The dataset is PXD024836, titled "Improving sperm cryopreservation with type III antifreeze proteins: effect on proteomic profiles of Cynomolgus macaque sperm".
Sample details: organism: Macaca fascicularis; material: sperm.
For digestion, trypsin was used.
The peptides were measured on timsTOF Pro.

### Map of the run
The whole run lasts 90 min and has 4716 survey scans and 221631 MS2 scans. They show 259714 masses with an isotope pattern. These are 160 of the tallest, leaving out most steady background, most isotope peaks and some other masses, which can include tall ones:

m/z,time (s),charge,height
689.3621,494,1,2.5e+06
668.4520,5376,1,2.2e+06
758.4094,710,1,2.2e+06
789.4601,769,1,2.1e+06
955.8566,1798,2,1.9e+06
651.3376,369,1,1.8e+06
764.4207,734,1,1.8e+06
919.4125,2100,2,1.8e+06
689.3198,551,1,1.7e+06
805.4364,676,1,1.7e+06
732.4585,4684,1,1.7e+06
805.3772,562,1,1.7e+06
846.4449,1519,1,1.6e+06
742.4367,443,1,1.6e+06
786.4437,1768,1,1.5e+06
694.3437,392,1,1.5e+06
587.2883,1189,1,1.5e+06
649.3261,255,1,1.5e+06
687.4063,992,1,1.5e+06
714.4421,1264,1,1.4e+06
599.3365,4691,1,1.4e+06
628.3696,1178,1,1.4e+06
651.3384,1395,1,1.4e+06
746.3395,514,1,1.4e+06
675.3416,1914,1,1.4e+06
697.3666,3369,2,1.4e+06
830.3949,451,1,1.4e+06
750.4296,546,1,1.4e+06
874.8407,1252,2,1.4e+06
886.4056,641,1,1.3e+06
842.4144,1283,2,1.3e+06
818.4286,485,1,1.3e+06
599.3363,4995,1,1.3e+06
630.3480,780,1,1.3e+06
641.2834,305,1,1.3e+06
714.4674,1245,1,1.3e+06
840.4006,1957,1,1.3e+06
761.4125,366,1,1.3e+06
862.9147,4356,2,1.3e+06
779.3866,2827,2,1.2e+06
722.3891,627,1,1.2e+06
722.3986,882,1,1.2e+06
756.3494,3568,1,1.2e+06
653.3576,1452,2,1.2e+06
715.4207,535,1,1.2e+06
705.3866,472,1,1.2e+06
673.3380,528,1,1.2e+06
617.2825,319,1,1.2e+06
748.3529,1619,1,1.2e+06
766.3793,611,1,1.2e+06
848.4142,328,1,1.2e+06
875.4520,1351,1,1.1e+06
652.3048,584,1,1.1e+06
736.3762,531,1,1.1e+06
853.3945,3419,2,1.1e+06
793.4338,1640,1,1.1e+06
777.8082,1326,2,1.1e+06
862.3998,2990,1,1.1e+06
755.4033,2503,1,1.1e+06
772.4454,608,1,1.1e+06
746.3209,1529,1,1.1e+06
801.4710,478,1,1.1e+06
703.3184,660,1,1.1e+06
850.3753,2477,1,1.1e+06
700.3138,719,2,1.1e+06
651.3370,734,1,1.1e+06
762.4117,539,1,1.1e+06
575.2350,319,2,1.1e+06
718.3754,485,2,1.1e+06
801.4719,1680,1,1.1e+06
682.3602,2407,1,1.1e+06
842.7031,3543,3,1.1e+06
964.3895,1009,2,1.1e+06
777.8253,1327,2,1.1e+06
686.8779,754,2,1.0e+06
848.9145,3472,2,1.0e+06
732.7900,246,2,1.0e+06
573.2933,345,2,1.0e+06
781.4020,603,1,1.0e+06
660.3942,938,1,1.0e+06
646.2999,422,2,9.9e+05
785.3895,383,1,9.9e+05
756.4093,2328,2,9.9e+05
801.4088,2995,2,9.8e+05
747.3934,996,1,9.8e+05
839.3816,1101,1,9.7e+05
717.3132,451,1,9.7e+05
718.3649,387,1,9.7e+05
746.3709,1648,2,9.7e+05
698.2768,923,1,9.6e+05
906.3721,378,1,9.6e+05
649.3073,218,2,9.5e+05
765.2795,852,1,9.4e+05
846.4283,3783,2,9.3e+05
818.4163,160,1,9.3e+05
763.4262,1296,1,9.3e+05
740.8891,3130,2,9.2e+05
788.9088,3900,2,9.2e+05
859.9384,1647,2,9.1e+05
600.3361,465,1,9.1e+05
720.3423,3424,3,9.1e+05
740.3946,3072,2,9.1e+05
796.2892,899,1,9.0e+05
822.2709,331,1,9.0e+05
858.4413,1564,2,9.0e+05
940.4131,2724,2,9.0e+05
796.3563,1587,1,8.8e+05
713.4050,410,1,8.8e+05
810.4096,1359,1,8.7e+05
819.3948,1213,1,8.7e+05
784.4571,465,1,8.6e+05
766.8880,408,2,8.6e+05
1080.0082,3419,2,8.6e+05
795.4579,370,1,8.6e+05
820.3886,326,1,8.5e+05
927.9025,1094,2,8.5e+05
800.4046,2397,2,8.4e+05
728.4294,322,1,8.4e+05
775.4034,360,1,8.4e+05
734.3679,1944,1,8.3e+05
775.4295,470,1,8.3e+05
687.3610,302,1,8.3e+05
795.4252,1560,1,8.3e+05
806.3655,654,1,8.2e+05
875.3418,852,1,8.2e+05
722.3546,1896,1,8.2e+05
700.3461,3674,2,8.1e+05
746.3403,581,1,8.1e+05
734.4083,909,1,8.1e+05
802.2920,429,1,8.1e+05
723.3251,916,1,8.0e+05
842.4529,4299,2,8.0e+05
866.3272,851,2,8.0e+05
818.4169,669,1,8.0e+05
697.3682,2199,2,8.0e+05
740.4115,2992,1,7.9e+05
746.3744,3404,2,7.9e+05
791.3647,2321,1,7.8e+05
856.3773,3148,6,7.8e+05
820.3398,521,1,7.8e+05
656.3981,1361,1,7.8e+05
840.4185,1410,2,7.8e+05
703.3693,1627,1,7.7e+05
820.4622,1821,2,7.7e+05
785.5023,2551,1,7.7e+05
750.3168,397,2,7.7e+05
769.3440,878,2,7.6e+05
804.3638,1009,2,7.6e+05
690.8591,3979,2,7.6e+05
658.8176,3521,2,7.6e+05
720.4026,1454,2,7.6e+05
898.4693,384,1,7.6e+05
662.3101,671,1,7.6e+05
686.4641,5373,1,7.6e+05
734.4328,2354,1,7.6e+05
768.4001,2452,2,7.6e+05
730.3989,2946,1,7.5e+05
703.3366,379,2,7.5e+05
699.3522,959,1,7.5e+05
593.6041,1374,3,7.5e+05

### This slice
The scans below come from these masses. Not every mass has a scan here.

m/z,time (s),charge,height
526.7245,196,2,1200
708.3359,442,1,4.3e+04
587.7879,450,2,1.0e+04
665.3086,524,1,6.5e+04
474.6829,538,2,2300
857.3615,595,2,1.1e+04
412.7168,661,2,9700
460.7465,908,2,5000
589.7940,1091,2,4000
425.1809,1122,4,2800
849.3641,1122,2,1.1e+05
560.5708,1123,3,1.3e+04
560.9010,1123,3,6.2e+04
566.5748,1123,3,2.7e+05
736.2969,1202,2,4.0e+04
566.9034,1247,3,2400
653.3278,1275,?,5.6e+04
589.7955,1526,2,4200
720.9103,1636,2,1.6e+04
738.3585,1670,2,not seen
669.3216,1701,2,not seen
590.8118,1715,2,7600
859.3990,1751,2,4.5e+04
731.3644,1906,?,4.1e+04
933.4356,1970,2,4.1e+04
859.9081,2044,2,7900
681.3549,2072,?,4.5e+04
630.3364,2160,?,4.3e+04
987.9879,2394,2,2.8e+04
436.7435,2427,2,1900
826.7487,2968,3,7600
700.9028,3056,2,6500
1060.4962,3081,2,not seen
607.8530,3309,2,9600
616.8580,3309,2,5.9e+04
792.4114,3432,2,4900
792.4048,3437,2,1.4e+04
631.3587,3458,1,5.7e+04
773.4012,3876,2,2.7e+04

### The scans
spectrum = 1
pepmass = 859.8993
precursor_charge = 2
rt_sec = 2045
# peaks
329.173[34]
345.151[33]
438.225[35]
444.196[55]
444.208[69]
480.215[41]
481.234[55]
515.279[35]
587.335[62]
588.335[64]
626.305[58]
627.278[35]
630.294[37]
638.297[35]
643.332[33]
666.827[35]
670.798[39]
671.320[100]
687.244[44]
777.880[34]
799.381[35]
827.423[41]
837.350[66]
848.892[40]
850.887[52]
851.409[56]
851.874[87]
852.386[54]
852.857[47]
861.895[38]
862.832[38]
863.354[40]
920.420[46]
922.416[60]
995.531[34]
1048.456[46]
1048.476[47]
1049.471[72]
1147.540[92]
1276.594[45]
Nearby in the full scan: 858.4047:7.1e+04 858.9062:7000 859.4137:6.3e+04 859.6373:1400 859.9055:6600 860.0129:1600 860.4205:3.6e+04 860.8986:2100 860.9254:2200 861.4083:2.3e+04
Peak annotations: y10 (1147.54); b4 (444.21); p-NH3²⁺ (851.41); p-H2O²⁺ (850.89); y9 (1048.48); y8 (920.42); y11²⁺ (638.30); b7 (799.38)
Proposed sequence: SQLN(deam)QVQDDLAETEK - 30% or SQ(deam)LNQVQDDLAETEK - 20% or SQLNQ(deam)VQDDLAETEK - 15% or other - 35%

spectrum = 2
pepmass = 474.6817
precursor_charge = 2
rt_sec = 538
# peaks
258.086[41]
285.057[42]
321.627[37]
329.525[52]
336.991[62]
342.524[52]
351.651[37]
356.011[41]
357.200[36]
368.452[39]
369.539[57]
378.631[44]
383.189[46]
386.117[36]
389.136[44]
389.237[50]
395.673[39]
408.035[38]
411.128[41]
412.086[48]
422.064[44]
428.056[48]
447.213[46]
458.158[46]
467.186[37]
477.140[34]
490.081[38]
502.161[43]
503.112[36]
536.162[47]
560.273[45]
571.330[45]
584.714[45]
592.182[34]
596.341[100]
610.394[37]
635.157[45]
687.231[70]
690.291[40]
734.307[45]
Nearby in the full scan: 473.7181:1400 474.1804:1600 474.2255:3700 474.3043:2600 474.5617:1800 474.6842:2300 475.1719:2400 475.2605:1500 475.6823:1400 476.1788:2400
Peak annotations: nothing assigned
Proposed sequence: no peptide assigned

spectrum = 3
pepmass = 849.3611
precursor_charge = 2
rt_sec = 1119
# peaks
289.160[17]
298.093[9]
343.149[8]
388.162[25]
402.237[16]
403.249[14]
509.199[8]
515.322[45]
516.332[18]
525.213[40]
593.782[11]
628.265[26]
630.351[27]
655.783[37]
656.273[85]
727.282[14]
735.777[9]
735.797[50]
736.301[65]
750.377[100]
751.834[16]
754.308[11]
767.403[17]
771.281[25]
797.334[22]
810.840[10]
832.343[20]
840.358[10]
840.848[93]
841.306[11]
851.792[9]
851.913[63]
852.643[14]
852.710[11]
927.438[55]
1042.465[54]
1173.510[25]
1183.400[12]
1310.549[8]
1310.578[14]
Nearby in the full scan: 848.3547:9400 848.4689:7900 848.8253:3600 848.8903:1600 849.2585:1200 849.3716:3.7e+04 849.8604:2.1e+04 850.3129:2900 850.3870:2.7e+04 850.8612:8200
Peak annotations: y6-NH3 (750.38); p-NH3²⁺ (840.85); y11²⁺ isotope (736.30); y7 (927.44); y8 (1042.47); y11²⁺ (735.80); y4 (515.32); b4 (525.21); y10²⁺ (655.78); y5 (630.35); b6 (771.28); b3 (388.16); y9 (1173.51); y2 (289.16); y6 (767.40); y3 (402.24); y11-NH3²⁺ (727.28); y10 (1310.58); b9 (1183.40); p-H2O²⁺ (840.36); C(cam)H internal (298.09)
Proposed sequence: NLC(cam)HMDC(cam)HDLLNR - 99%

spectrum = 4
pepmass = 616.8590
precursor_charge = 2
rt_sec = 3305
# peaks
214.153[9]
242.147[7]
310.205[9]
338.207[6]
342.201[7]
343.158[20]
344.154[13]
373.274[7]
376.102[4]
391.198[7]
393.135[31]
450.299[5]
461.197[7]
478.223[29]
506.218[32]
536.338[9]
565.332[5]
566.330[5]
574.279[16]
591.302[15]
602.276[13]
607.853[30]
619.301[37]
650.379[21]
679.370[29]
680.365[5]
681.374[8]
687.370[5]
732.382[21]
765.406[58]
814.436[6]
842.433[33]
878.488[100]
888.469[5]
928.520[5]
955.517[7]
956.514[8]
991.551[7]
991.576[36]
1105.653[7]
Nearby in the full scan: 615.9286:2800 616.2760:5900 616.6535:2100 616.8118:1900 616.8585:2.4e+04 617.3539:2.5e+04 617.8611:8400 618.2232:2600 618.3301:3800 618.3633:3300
Peak annotations: y7 (878.49); y6 (765.41); y8 (991.58); b7-H2O (842.43); LDNY internal (506.22); DNY internal (393.14); p-H2O²⁺ (607.85); b6-H2O (679.37); y5 (650.38); LDN internal (343.16); a2 (214.15); y4 (536.34); b8-H2O isotope (956.51); b8-H2O (955.52); ILD internal (342.20); y3 (373.27); b2 (242.15); b3-NH3 (338.21); b4-H2O (450.30); b5-H2O (565.33)
Proposed sequence: QLILDNYILK - 99%

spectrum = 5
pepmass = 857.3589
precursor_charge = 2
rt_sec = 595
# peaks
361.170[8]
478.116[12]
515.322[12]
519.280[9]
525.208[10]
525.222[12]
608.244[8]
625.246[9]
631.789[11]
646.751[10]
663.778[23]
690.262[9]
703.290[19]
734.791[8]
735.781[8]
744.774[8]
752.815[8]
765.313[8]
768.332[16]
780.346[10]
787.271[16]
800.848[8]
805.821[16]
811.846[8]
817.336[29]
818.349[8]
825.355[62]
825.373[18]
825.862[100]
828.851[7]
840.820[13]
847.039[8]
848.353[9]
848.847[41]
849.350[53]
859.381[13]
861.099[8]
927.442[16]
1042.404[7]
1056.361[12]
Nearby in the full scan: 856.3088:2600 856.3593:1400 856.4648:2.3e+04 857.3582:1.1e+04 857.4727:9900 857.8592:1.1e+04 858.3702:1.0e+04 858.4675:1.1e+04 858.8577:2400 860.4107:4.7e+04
Against scan 3, the neutral mass is about 16.00 Da heavier. Shared peaks include scan 3's b4, y4 and y7. Shifted by that mass, divided by the ion's charge: scan 3's b6 to 787.27, y10²⁺ to 663.78.
Peak annotations: p-CH4SO²⁺ isotope (825.86); p-CH4SO²⁺ (825.36); p-NH3²⁺ isotope (849.35); p-NH3²⁺ (848.85); y10²⁺ (663.78); b6 (787.27); y7 (927.44); y4 (515.32); b4 (525.22); p-H2O²⁺ (848.35); y11-H2O²⁺ (734.79)
Proposed sequence: NLC(cam)HM(ox)DC(cam)HDLLNR - 90%

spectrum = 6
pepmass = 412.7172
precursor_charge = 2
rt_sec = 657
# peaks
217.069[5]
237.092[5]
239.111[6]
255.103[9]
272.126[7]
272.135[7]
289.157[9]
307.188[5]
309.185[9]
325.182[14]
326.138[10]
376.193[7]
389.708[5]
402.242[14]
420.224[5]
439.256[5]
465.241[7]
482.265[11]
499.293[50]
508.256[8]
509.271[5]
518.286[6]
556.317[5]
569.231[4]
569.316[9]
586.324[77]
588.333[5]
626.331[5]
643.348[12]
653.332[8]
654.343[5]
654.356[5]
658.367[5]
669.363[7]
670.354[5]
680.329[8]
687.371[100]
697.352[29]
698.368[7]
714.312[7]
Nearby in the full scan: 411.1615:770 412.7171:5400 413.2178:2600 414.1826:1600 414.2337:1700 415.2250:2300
Peak annotations: y6 (687.37); y5 (586.32); y4 (499.29); y3 (402.24); PLN internal (325.18); y4-NH3 (482.27); b3 (326.14); y2 (289.16); y2-NH3 (272.14); y6-H2O (669.36); b2 (239.11)
Proposed sequence: HTSPLNR - 50% or HTSPINR - 50%

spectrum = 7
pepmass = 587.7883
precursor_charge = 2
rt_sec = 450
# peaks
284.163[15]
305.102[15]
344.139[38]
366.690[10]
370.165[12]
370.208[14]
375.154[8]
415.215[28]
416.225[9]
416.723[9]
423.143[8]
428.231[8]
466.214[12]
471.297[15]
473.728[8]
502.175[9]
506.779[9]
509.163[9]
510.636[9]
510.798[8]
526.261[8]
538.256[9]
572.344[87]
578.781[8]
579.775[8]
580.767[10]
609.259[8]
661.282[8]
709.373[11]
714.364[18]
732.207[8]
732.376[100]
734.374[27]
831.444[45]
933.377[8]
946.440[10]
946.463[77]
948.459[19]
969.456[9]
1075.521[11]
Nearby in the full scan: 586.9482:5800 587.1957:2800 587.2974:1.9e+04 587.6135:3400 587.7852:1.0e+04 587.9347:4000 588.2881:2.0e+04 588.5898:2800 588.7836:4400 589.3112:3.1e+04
Peak annotations: y6 (732.38); y5 (572.34); y8 (946.46); y7 (831.44); b3 (344.14); y6-H2O (714.36); y4 (471.30); y9 (1075.52); y6²⁺ (366.69); y9²⁺ (538.26); y7²⁺ isotope (416.72); y7²⁺ (416.23); y8²⁺ (473.73); p-H2O²⁺ (578.78)
Proposed sequence: VEDVC(cam)TAKPR - 99%

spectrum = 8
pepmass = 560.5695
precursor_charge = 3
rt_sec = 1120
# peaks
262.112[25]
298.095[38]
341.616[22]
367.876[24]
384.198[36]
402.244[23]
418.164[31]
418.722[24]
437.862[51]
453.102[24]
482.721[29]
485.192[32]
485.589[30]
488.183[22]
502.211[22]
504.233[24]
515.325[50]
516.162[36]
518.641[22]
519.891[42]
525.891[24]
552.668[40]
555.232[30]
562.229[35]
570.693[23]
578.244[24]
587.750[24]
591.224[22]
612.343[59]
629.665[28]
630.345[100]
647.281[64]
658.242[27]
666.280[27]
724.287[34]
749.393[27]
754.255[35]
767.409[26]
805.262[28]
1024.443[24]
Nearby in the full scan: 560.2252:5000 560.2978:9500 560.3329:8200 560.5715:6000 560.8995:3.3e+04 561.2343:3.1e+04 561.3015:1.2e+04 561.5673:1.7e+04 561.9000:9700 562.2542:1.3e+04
Peak annotations: nothing assigned
Proposed sequence: unidentified

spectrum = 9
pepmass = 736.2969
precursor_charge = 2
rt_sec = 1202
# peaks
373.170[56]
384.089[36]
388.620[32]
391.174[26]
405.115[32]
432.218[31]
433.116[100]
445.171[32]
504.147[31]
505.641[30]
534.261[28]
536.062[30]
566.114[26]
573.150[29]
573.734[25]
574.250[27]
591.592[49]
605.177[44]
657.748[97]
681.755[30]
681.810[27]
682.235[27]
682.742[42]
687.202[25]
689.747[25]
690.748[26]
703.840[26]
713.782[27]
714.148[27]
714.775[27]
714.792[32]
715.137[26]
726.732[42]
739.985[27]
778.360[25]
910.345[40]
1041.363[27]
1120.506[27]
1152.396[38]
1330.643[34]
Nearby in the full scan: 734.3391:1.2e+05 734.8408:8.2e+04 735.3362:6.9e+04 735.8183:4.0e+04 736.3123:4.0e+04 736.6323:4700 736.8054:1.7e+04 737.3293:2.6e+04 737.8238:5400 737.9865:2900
Peak annotations: nothing assigned
Proposed sequence: not identified

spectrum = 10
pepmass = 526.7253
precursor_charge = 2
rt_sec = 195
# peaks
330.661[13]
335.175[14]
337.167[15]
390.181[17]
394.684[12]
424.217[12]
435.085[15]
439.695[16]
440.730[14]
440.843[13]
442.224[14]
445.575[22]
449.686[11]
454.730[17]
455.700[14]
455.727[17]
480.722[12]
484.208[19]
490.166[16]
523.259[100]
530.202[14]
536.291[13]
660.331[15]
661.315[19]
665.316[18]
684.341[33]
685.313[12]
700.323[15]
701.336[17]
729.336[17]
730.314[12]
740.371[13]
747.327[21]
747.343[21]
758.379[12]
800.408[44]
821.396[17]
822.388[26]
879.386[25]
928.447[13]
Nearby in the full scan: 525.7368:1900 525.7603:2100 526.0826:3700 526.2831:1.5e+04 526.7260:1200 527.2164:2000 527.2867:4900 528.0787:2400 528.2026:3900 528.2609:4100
Peak annotations: y4 (523.26); y6 (747.34); y6-H2O (729.34); y7²⁺ (439.70); y5 (660.33); b5 (530.20); y5²⁺ (330.66); y6-NH3 (730.31)
Proposed sequence: SSMSHFSNR - 98%

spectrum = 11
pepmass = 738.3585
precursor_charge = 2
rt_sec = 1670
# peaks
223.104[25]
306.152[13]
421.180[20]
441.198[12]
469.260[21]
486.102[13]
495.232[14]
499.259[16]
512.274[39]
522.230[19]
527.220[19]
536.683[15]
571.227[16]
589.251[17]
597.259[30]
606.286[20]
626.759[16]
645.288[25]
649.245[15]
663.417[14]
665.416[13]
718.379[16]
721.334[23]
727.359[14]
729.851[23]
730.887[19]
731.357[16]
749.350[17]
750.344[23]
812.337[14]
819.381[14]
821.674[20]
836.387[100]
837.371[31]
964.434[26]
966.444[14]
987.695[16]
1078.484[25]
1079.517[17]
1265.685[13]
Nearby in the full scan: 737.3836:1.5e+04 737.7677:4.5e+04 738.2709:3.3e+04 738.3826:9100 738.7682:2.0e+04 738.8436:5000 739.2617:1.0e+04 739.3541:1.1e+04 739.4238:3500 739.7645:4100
Peak annotations: y7 (836.39); b5 (512.27); y8 (964.43); y9 (1078.48); p-NH3²⁺ (729.85); y3 (421.18); y4 (522.23); y6 (749.35); b7 (727.36); y2 (306.15)
Proposed sequence: LGINNQSNLTDMR - 99%

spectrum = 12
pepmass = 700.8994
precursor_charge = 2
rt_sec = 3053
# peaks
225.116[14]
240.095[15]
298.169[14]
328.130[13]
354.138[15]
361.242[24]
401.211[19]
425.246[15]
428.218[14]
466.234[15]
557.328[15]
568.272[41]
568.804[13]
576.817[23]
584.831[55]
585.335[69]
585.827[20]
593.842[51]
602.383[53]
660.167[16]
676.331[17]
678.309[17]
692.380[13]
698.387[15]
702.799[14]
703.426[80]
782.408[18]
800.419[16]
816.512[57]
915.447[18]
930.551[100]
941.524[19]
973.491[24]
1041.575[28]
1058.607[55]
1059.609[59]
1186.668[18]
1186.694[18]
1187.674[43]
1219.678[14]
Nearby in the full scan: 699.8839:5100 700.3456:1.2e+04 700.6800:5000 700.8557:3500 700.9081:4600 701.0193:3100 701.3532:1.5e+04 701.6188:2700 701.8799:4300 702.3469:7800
Peak annotations: y8 (930.55); y6 (703.43); y10-NH3²⁺ (585.34); y9 isotope (1059.61); y7 (816.51); y10-H2O²⁺ (584.83); y9 (1058.61); y5 (602.38); y10²⁺ (593.84); b5-NH3 (568.27); y9-NH3 (1041.58); y3 (361.24); y10 (1186.67); b7-NH3 (782.41); b6 (698.39); p-NH3²⁺ (692.38)
Proposed sequence: TIQQNLTQLTLK - 99%

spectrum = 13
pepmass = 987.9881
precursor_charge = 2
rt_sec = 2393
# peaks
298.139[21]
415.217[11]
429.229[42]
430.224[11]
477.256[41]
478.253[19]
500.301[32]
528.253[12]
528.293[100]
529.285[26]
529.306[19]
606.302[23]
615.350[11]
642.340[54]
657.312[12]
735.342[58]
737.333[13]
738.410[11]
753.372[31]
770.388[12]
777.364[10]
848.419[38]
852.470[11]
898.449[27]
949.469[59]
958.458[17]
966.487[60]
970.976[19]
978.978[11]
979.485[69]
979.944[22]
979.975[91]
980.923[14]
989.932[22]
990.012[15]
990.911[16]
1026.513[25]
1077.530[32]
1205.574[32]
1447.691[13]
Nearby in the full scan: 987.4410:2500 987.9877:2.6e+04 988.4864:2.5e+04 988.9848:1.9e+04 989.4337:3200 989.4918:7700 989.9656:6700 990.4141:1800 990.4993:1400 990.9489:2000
Peak annotations: b5 (528.29); p-NH3²⁺ (979.49); y7 (949.47); y5 (735.34); b6 (642.34); b4 (429.23); y3 (477.26); y6 (848.42); y8 (1077.53); a5 (500.30); y9 (1205.57); b7-NH3 (753.37); b8 (898.45); b9 (1026.51); y4 (606.30); b3-H2O (298.14); y11 (1447.69); b7 (770.39); p-H2O²⁺ (978.98)
Proposed sequence: VTDLVNQQQTLEEK(carb)MR - 90%

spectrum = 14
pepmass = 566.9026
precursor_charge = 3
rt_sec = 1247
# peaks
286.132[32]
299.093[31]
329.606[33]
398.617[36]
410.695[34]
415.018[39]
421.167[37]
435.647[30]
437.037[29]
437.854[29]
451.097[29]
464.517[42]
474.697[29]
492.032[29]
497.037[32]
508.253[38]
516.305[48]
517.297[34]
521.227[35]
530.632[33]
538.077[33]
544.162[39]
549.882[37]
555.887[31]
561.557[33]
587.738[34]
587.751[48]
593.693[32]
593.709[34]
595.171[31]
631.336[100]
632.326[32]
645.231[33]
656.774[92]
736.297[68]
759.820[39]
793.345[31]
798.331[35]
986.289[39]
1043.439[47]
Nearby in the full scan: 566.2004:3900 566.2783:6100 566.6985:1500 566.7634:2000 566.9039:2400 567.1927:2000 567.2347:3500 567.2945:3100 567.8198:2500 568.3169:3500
Compared with scan 3, the neutral mass is about 0.98 Da heavier. Moved by the same mass, divided by the ion's charge: scan 3's y4 to 516.31, y5 to 631.34, y8 to 1043.44, y11²⁺ to 736.30.
Peak annotations: y5 (631.34); y11²⁺ (736.30); y4 (516.31); y9²⁺ (587.75); y8 (1043.44); C(cam)HMD internal (544.16); y10³⁺ (437.85)
Proposed sequence: NLC(cam)HMDC(cam)HDLLN(deam)R - 70% or other - 30%

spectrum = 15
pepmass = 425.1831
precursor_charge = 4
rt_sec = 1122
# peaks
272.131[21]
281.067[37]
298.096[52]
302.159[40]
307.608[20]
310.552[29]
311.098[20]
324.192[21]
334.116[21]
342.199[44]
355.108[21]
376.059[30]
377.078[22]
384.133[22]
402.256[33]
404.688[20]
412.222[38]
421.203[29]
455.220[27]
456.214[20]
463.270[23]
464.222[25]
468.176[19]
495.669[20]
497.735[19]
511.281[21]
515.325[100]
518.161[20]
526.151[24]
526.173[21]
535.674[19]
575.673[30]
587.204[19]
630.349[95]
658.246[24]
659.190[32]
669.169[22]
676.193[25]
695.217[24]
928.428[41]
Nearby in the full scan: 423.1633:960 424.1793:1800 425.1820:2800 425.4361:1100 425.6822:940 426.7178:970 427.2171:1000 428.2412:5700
Peak annotations: y4 (515.33); y5 (630.35); y7-H2O²⁺ (455.22); y7²⁺ (464.22); HMD internal (384.13); b8-NH3²⁺ (526.17); y2-NH3 (272.13)
Proposed sequence: NLC(cam)HMDC(cam)HDLLNR - 90%

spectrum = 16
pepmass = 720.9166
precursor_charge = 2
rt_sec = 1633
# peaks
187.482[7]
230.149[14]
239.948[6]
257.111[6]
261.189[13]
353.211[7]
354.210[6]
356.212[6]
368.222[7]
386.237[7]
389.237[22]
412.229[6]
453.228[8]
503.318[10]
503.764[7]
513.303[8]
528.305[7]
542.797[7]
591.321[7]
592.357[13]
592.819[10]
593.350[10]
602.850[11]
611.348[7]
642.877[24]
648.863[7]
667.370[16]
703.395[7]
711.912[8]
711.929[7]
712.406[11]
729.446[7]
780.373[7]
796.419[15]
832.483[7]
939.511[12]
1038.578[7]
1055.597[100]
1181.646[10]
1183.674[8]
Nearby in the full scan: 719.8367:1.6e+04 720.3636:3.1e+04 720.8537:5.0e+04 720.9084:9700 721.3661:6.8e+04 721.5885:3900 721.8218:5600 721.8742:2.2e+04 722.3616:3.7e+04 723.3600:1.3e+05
Peak annotations: y9 (1055.60); y11²⁺ (642.88); y3 (389.24); PQTNLL internal (667.37); a3 (230.15); y10²⁺ (592.36); b9 (939.51); b11 (1181.65); p-H2O²⁺ (711.91); b4 (386.24); y9-NH3 (1038.58); b6 (611.35); y9²⁺ (528.31); b4-H2O (368.22); b11²⁺ (591.32); y6 (729.45); KPQ internal (354.21)
Proposed sequence: GVTKPQTNLLELK - 99%

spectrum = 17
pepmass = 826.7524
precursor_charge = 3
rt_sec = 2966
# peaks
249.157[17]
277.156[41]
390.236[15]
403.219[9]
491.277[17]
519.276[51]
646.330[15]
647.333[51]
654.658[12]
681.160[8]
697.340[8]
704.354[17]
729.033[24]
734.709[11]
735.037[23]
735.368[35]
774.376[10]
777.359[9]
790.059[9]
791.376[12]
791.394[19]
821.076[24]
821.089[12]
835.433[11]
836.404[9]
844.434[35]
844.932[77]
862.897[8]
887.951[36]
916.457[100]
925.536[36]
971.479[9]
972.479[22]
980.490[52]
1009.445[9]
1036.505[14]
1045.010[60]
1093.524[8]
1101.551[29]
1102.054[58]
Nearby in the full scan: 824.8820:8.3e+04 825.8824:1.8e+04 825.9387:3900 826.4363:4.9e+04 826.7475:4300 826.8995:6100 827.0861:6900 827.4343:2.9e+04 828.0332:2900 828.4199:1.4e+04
Peak annotations: y17²⁺ (916.46); y19²⁺ (1045.01); y20²⁺ isotope (1102.05); y18²⁺ (980.49); b4 (519.28); b5 (647.33); b2 (277.16); y16²⁺ (887.95); y8 (925.54); y15²⁺ (844.43); y20²⁺ (1101.55); p-NH3³⁺ (821.08); b7 (791.39); b6 (704.35); a2 (249.16); y11²⁺ (646.33); b3 (390.24); y19-NH3²⁺ (1036.51); y15-H2O²⁺ (835.43); y18-H2O²⁺ (971.48); b14²⁺ (777.36)
Proposed sequence: LYLEQGSPEAVDNHPLALQLDR - 90%

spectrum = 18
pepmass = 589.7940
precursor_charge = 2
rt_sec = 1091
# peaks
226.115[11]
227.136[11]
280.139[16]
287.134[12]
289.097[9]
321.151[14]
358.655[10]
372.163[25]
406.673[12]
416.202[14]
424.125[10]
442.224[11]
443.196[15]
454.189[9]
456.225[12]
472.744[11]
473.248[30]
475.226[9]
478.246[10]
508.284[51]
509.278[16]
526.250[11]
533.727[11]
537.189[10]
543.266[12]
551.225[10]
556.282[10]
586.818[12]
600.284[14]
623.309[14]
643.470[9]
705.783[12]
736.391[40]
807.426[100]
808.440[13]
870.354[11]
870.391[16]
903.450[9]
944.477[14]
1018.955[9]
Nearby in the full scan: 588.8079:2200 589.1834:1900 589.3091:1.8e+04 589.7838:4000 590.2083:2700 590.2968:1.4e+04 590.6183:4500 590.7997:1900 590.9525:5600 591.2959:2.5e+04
Peak annotations: y7 (807.43); y4 (508.28); y6 (736.39); b3 (372.16); AHA internal (280.14); b4 (443.20); y5 (623.31); y2-NH3 (321.15); y8 (944.48); y8²⁺ (472.74); b5 (556.28)
Proposed sequence: YAHALDGLYR - 99%

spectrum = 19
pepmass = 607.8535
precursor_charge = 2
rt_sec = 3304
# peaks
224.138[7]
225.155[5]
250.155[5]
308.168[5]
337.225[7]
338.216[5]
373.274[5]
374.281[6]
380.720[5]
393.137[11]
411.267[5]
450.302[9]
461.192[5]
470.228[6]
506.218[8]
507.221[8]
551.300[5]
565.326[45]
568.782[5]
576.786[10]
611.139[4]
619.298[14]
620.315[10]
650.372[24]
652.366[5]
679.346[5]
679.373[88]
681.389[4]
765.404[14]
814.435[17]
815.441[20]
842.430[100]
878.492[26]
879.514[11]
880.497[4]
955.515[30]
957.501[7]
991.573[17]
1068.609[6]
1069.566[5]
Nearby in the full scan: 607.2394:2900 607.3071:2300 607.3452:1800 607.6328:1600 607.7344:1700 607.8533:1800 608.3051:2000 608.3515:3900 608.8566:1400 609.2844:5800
Peak annotations: nothing assigned
Proposed sequence: no confident match

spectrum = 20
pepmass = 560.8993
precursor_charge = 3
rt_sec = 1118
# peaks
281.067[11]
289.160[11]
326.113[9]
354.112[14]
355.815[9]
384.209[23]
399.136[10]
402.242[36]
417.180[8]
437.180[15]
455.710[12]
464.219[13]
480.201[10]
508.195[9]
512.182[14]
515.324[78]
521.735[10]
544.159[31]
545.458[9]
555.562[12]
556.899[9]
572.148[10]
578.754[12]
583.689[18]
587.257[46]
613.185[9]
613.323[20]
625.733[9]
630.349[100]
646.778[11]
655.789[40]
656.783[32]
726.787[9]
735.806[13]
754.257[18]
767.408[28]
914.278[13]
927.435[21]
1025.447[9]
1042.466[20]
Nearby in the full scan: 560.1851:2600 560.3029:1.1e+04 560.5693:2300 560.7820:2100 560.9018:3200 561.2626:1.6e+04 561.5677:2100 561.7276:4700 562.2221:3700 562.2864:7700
Compared with scan 15, the neutral mass is about 17.03 Da lighter. Recurring here: that scan's y4, y5 and y7²⁺.
Peak annotations: y5 (630.35); y4 (515.32); y9²⁺ (587.26); y10²⁺ (655.79); y3 (402.24); C(cam)HMD internal (544.16); y6 (767.41); y6²⁺ (384.21); y7 (927.44); y5-NH3 (613.32); y8 (1042.47); b6 (754.26); b9²⁺ (583.69); b3-NH3 (354.11); y7²⁺ (464.22); b7 (914.28); y11²⁺ (735.81); y7-NH3²⁺ (455.71); y10-H2O²⁺ (646.78); y2 (289.16); y8²⁺ (521.74); a4 (480.20); b4 (508.20); y11-H2O²⁺ (726.79); y8-NH3 (1025.45)
Proposed sequence: N(-nh3)LC(cam)HMDC(cam)HDLLNR - 75% or other - 25%

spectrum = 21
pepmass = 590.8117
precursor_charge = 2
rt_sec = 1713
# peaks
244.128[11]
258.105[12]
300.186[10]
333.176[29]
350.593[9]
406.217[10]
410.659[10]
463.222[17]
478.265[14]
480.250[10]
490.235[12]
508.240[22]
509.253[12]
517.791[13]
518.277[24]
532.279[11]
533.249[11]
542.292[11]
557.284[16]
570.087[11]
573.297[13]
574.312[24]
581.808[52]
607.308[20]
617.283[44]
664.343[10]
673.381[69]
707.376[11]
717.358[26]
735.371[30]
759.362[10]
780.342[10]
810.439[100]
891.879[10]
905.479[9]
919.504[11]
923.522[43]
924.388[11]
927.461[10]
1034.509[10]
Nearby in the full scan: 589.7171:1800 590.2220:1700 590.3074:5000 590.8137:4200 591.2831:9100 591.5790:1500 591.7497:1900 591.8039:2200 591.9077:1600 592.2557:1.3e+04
Peak annotations: y7 (810.44); y6 (673.38); p-H2O²⁺ (581.81); y8 (923.52); b6 (735.37); y3 (333.18); b6-H2O (717.36); y5 (574.31); b4 (508.24); b5 (607.31); y5-NH3 (557.28); b9-NH3²⁺ (509.25); b4-H2O (490.24); b2 (258.11); a6 (707.38); y2-H2O (244.13); b9 (1034.51); a4 (480.25)
Proposed sequence: EQLHVQLADK - 99%

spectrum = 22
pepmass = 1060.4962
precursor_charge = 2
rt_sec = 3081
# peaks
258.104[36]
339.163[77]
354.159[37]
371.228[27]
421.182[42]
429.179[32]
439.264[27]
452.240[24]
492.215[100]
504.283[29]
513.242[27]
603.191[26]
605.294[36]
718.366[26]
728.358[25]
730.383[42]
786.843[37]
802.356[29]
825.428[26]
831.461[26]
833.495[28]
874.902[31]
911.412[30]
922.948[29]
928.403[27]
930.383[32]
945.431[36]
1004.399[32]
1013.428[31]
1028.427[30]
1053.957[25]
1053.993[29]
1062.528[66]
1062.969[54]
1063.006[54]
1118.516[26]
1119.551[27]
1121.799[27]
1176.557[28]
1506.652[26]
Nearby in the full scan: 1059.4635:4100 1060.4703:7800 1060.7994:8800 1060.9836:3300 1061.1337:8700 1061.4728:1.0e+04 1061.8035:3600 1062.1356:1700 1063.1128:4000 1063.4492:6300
Peak annotations: y4 (492.22); b3-H2O (339.16); y3 (421.18); b2 (258.10); y5 (605.29); y7 (831.46); b4-H2O (452.24)
Proposed sequence: EQVLQESMGGDDILLAC(cam)NK - 90%

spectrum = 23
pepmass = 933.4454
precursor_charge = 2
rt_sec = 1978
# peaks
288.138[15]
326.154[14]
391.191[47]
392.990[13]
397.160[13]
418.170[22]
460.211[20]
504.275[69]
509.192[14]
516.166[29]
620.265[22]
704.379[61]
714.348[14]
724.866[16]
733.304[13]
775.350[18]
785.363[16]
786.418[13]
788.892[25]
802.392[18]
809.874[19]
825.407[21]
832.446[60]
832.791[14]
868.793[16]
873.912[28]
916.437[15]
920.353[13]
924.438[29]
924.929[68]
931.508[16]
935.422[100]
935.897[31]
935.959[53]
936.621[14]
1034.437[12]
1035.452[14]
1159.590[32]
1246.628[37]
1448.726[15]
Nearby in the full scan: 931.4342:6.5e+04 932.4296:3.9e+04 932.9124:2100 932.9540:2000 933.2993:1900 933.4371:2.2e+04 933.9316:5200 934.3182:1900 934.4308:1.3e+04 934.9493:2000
Peak annotations: y4 (504.28); p-NH3²⁺ (924.93); y6 (704.38); y7 (832.45); y3 (391.19); y11 (1246.63); y10 (1159.59); p-H2O²⁺ (924.44); y14²⁺ (788.89); b4 (418.17); b6 (620.27); y8 (931.51); y13²⁺ (724.87); y13 (1448.73); b10 (1034.44)
Proposed sequence: MSAQTTSNNVQSIIESR - 99%

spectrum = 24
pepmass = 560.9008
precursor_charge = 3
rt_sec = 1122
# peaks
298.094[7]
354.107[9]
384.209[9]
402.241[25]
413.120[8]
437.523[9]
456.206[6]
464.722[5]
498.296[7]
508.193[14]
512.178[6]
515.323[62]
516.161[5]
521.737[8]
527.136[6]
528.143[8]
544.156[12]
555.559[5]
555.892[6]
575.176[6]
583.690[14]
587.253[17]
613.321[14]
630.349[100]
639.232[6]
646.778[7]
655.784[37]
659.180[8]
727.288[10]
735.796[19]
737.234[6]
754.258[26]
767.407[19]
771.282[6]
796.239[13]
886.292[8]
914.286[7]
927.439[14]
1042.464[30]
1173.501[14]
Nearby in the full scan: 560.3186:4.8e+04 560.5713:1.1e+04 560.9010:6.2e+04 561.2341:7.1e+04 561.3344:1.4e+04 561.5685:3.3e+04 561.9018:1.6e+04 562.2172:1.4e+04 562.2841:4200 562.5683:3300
Relative to scan 3, this peptide measures about 17.03 Da lighter. The peaks in common include scan 3's y4, y5, y6, y7, y8, y9, y10²⁺ and y11²⁺. Shifted by that mass: that scan's b4 to 508.19, b6 to 754.26.
Peak annotations: y5 (630.35); y4 (515.32); y10²⁺ (655.78); y8 (1042.46); b6 (754.26); y3 (402.24); y6 (767.41); y11²⁺ (735.80); y9²⁺ (587.25); y9 (1173.50); y7 (927.44); b9²⁺ (583.69); b4 (508.19); y5-NH3 (613.32); C(cam)HMD internal (544.16); y11-NH3²⁺ (727.29); y6²⁺ (384.21); y10³⁺ (437.52); b3-NH3 (354.11); DC(cam)H internal (413.12); DC(cam)HD internal (528.14); a7 (886.29); y8²⁺ (521.74); y10-H2O²⁺ (646.78); b7 (914.29); y4-NH3 (498.30); C(cam)H internal (298.09); b6-NH3 (737.23); b5 (639.23); b9-NH3²⁺ (575.18)
Proposed sequence: N(-nh3)LC(cam)HMDC(cam)HDLLNR - 75% or other - 25%

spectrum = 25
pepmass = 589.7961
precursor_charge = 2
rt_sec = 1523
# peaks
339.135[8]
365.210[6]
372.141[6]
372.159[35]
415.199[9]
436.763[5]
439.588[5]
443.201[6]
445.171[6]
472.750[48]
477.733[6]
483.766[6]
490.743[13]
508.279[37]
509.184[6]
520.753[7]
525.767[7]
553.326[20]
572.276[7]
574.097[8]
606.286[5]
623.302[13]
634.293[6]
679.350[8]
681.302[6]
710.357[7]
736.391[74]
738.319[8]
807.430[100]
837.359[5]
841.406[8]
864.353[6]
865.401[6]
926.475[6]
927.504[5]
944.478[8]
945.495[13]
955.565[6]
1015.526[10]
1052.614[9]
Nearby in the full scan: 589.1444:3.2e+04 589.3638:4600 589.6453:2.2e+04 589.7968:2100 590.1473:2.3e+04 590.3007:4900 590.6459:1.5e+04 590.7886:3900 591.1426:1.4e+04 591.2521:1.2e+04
Same precursor as scan 18, but 7 min later. Shared peaks include that scan's b3, b4, y4, y5, y6, y7, y8 and y8²⁺.
Peak annotations: y7 (807.43); y6 (736.39); y8²⁺ (472.75); y4 (508.28); b3 (372.16); y5 (623.30); y9 (1015.53); b8 (841.41); y8 (944.48); y8-H2O (926.48); b4 (443.20); y5-NH3 (606.29)
Proposed sequence: YAHALDGLYR - 99%

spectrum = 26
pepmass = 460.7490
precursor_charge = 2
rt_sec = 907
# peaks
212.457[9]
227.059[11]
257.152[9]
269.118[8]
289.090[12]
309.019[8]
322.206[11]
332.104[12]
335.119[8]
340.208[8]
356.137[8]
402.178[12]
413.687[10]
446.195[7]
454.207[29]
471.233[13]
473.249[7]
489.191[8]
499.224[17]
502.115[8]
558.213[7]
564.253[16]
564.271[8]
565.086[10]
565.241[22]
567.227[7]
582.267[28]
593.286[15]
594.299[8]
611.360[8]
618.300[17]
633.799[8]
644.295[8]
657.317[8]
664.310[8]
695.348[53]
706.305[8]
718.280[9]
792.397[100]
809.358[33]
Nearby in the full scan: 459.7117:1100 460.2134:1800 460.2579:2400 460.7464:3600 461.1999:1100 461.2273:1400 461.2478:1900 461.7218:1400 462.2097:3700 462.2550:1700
Peak annotations: y6 (792.40); y5 (695.35); y3 (454.21); y4 (582.27); y4-NH3 (565.24); IQC(cam) internal (402.18)
Proposed sequence: KPIQC(cam)FK - 95%

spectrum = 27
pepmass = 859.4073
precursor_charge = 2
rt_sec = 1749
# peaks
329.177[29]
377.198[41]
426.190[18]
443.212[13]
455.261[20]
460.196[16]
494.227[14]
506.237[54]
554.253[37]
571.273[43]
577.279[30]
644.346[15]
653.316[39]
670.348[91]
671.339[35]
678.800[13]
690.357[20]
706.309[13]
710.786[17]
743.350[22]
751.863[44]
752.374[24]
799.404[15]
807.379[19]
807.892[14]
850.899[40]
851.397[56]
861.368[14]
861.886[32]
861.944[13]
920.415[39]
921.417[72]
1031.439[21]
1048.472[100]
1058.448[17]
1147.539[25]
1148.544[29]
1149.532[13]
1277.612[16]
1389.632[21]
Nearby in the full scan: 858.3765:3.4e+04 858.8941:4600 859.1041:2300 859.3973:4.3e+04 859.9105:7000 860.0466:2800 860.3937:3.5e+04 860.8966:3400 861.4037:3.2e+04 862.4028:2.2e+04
Peak annotations: y9 (1048.47); b6 (670.35); p-NH3²⁺ isotope (851.40); y4 (506.24); y13²⁺ (751.86); b5 (571.27); y3 (377.20); p-NH3²⁺ (850.90); y8 (920.42); b6-NH3 (653.32); b5-NH3 (554.25); y5 (577.28); y10 isotope (1148.54); b3 (329.18); y10 (1147.54); y13-NH3²⁺ (743.35); y9-NH3 (1031.44); y12 (1389.63); y6 (690.36); y14-NH3²⁺ (807.38); b4-NH3 (426.19); b4 (443.21)
Proposed sequence: SQLNQVQDDLAETEK - 99%

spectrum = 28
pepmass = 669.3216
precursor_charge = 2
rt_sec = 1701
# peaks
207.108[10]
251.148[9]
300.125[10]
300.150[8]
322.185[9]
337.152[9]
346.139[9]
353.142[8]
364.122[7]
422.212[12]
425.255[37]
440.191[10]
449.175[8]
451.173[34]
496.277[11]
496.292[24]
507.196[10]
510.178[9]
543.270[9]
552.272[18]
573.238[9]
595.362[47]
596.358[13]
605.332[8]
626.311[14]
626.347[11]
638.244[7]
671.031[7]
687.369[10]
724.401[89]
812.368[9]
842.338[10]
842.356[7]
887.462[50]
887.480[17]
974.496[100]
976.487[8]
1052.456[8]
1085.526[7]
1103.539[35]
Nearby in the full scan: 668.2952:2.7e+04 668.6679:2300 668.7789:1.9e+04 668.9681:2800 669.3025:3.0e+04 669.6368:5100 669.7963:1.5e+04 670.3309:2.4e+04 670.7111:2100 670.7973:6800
Peak annotations: y8 (974.50); y6 (724.40); y5 (595.36); y3 (425.26); y9 (1103.54); b4 (451.17); y4 (496.29); y9²⁺ (552.27); y7 (887.48); a2 (207.11); b3-H2O (346.14); AHL internal (322.19); HL internal (251.15); y9-H2O²⁺ (543.27); EVA internal (300.15); b7 (842.36); y9-H2O (1085.53)
Proposed sequence: SFESYEVAHLR - 99%

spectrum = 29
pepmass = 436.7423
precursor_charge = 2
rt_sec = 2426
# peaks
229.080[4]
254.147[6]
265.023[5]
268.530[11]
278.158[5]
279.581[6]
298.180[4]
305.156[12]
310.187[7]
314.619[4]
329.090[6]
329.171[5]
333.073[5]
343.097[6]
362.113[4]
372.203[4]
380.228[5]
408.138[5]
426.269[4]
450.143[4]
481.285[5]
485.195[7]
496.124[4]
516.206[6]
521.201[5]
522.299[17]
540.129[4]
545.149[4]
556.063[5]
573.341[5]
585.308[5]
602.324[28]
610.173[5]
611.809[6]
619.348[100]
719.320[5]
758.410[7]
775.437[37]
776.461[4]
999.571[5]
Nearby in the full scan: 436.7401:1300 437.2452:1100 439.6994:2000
Peak annotations: y5 (619.35); y7 (775.44); y5-NH3 (602.32); y4 (522.30); y7-NH3 (758.41); b3 (254.15)
Proposed sequence: PGVPEVFK - 40% or other - 60%

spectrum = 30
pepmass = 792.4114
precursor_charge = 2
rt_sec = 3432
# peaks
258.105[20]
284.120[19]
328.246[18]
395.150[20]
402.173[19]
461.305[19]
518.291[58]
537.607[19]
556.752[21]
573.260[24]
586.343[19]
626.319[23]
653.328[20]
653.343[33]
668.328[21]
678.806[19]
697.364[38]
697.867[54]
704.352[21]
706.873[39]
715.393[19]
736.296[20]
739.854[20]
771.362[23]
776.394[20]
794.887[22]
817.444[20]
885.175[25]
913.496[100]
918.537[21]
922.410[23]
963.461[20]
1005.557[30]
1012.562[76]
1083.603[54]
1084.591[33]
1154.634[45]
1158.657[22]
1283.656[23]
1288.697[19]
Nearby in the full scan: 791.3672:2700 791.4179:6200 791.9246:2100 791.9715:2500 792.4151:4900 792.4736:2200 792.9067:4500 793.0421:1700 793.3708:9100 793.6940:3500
Peak annotations: y7 (913.50); y8 (1012.56); y9 (1083.60); y12-H2O²⁺ isotope (697.87); y10 (1154.63); y12-H2O²⁺ (697.36); y5 (653.34); b3-NH3 (284.12)
Proposed sequence: TAQEAAVFLTLYEK - 90%

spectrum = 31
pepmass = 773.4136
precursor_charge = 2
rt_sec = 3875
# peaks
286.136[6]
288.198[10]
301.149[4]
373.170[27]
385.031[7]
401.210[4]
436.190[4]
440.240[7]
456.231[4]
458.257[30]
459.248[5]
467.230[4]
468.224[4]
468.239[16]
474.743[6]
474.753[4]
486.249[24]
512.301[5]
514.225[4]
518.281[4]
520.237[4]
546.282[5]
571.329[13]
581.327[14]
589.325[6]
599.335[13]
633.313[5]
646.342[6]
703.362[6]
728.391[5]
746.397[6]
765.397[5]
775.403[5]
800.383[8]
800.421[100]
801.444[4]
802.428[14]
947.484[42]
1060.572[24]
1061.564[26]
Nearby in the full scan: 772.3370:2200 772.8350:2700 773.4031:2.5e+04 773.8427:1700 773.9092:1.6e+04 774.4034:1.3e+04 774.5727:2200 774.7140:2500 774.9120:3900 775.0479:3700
Peak annotations: y8 (800.42); y9 (947.48); a5 (458.26); b4 (373.17); y10 (1060.57); b5 (486.25); b5-H2O (468.24); b6-H2O (581.33); b6 (599.34); y5-H2O (571.33); y2 (288.20); b7 (746.40); y5 (589.33); IN(deam)G internal (286.14); y6 (646.34); y7 (703.36); b7-H2O (728.39); GGSV internal (301.15)
Proposed sequence: SIN(deam)GILFPGGSVDLR - 95%

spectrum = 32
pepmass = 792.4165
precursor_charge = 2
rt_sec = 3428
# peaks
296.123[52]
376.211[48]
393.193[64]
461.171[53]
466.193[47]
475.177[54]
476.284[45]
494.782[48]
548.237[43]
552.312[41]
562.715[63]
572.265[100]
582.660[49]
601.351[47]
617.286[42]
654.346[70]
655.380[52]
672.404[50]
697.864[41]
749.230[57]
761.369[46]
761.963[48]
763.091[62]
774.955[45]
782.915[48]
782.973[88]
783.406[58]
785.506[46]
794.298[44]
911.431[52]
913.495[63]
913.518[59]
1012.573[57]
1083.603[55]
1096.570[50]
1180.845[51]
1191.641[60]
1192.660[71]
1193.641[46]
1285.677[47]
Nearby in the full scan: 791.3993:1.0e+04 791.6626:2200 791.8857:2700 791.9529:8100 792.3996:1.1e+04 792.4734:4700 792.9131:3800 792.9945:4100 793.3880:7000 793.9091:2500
Same precursor as scan 30 and at about the same time. Shared peaks include scan 30's y7, y8 and y9.
Peak annotations: b6 (572.27); y7 (913.50); p-H2O²⁺ (783.41); y8 (1012.57); y9 (1083.60); y4 (552.31); y12-NH3²⁺ (697.86)
Proposed sequence: TAQEAAVFLTLYEK - 90%

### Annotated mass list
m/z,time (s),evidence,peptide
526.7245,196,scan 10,SSMSHFSNR
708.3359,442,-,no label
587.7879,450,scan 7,VEDVC(cam)TAKPR
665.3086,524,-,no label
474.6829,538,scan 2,no label
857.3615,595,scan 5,NLC(cam)HM(ox)DC(cam)HDLLNR
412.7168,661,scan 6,HTSPLNR (I or L uncertain)
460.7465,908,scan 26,KPIQC(cam)FK
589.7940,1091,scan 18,YAHALDGLYR
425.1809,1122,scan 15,NLC(cam)HMDC(cam)HDLLNR
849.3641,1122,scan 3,NLC(cam)HMDC(cam)HDLLNR
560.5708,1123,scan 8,no label
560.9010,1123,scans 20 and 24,N(-nh3)LC(cam)HMDC(cam)HDLLNR (uncertain)
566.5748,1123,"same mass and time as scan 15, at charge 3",NLC(cam)HMDC(cam)HDLLNR
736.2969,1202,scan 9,no label
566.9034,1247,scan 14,NLC(cam)HMDC(cam)HDLLN(deam)R (uncertain)
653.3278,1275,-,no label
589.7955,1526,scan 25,YAHALDGLYR
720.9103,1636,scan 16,GVTKPQTNLLELK
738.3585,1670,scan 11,LGINNQSNLTDMR
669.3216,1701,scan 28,SFESYEVAHLR
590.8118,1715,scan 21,EQLHVQLADK
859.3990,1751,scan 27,SQLNQVQDDLAETEK
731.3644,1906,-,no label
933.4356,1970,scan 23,MSAQTTSNNVQSIIESR
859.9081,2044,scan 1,SQLN(deam)QVQDDLAETEK (only a guess)
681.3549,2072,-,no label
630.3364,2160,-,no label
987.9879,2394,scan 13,VTDLVNQQQTLEEK(carb)MR
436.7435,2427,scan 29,PGVPEVFK (only a guess)
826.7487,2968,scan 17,LYLEQGSPEAVDNHPLALQLDR
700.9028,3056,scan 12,TIQQNLTQLTLK
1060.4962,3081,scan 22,EQVLQESMGGDDILLAC(cam)NK
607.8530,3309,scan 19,no label
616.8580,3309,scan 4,QLILDNYILK
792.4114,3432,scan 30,TAQEAAVFLTLYEK
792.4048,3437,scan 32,TAQEAAVFLTLYEK
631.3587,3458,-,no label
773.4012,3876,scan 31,SIN(deam)GILFPGGSVDLR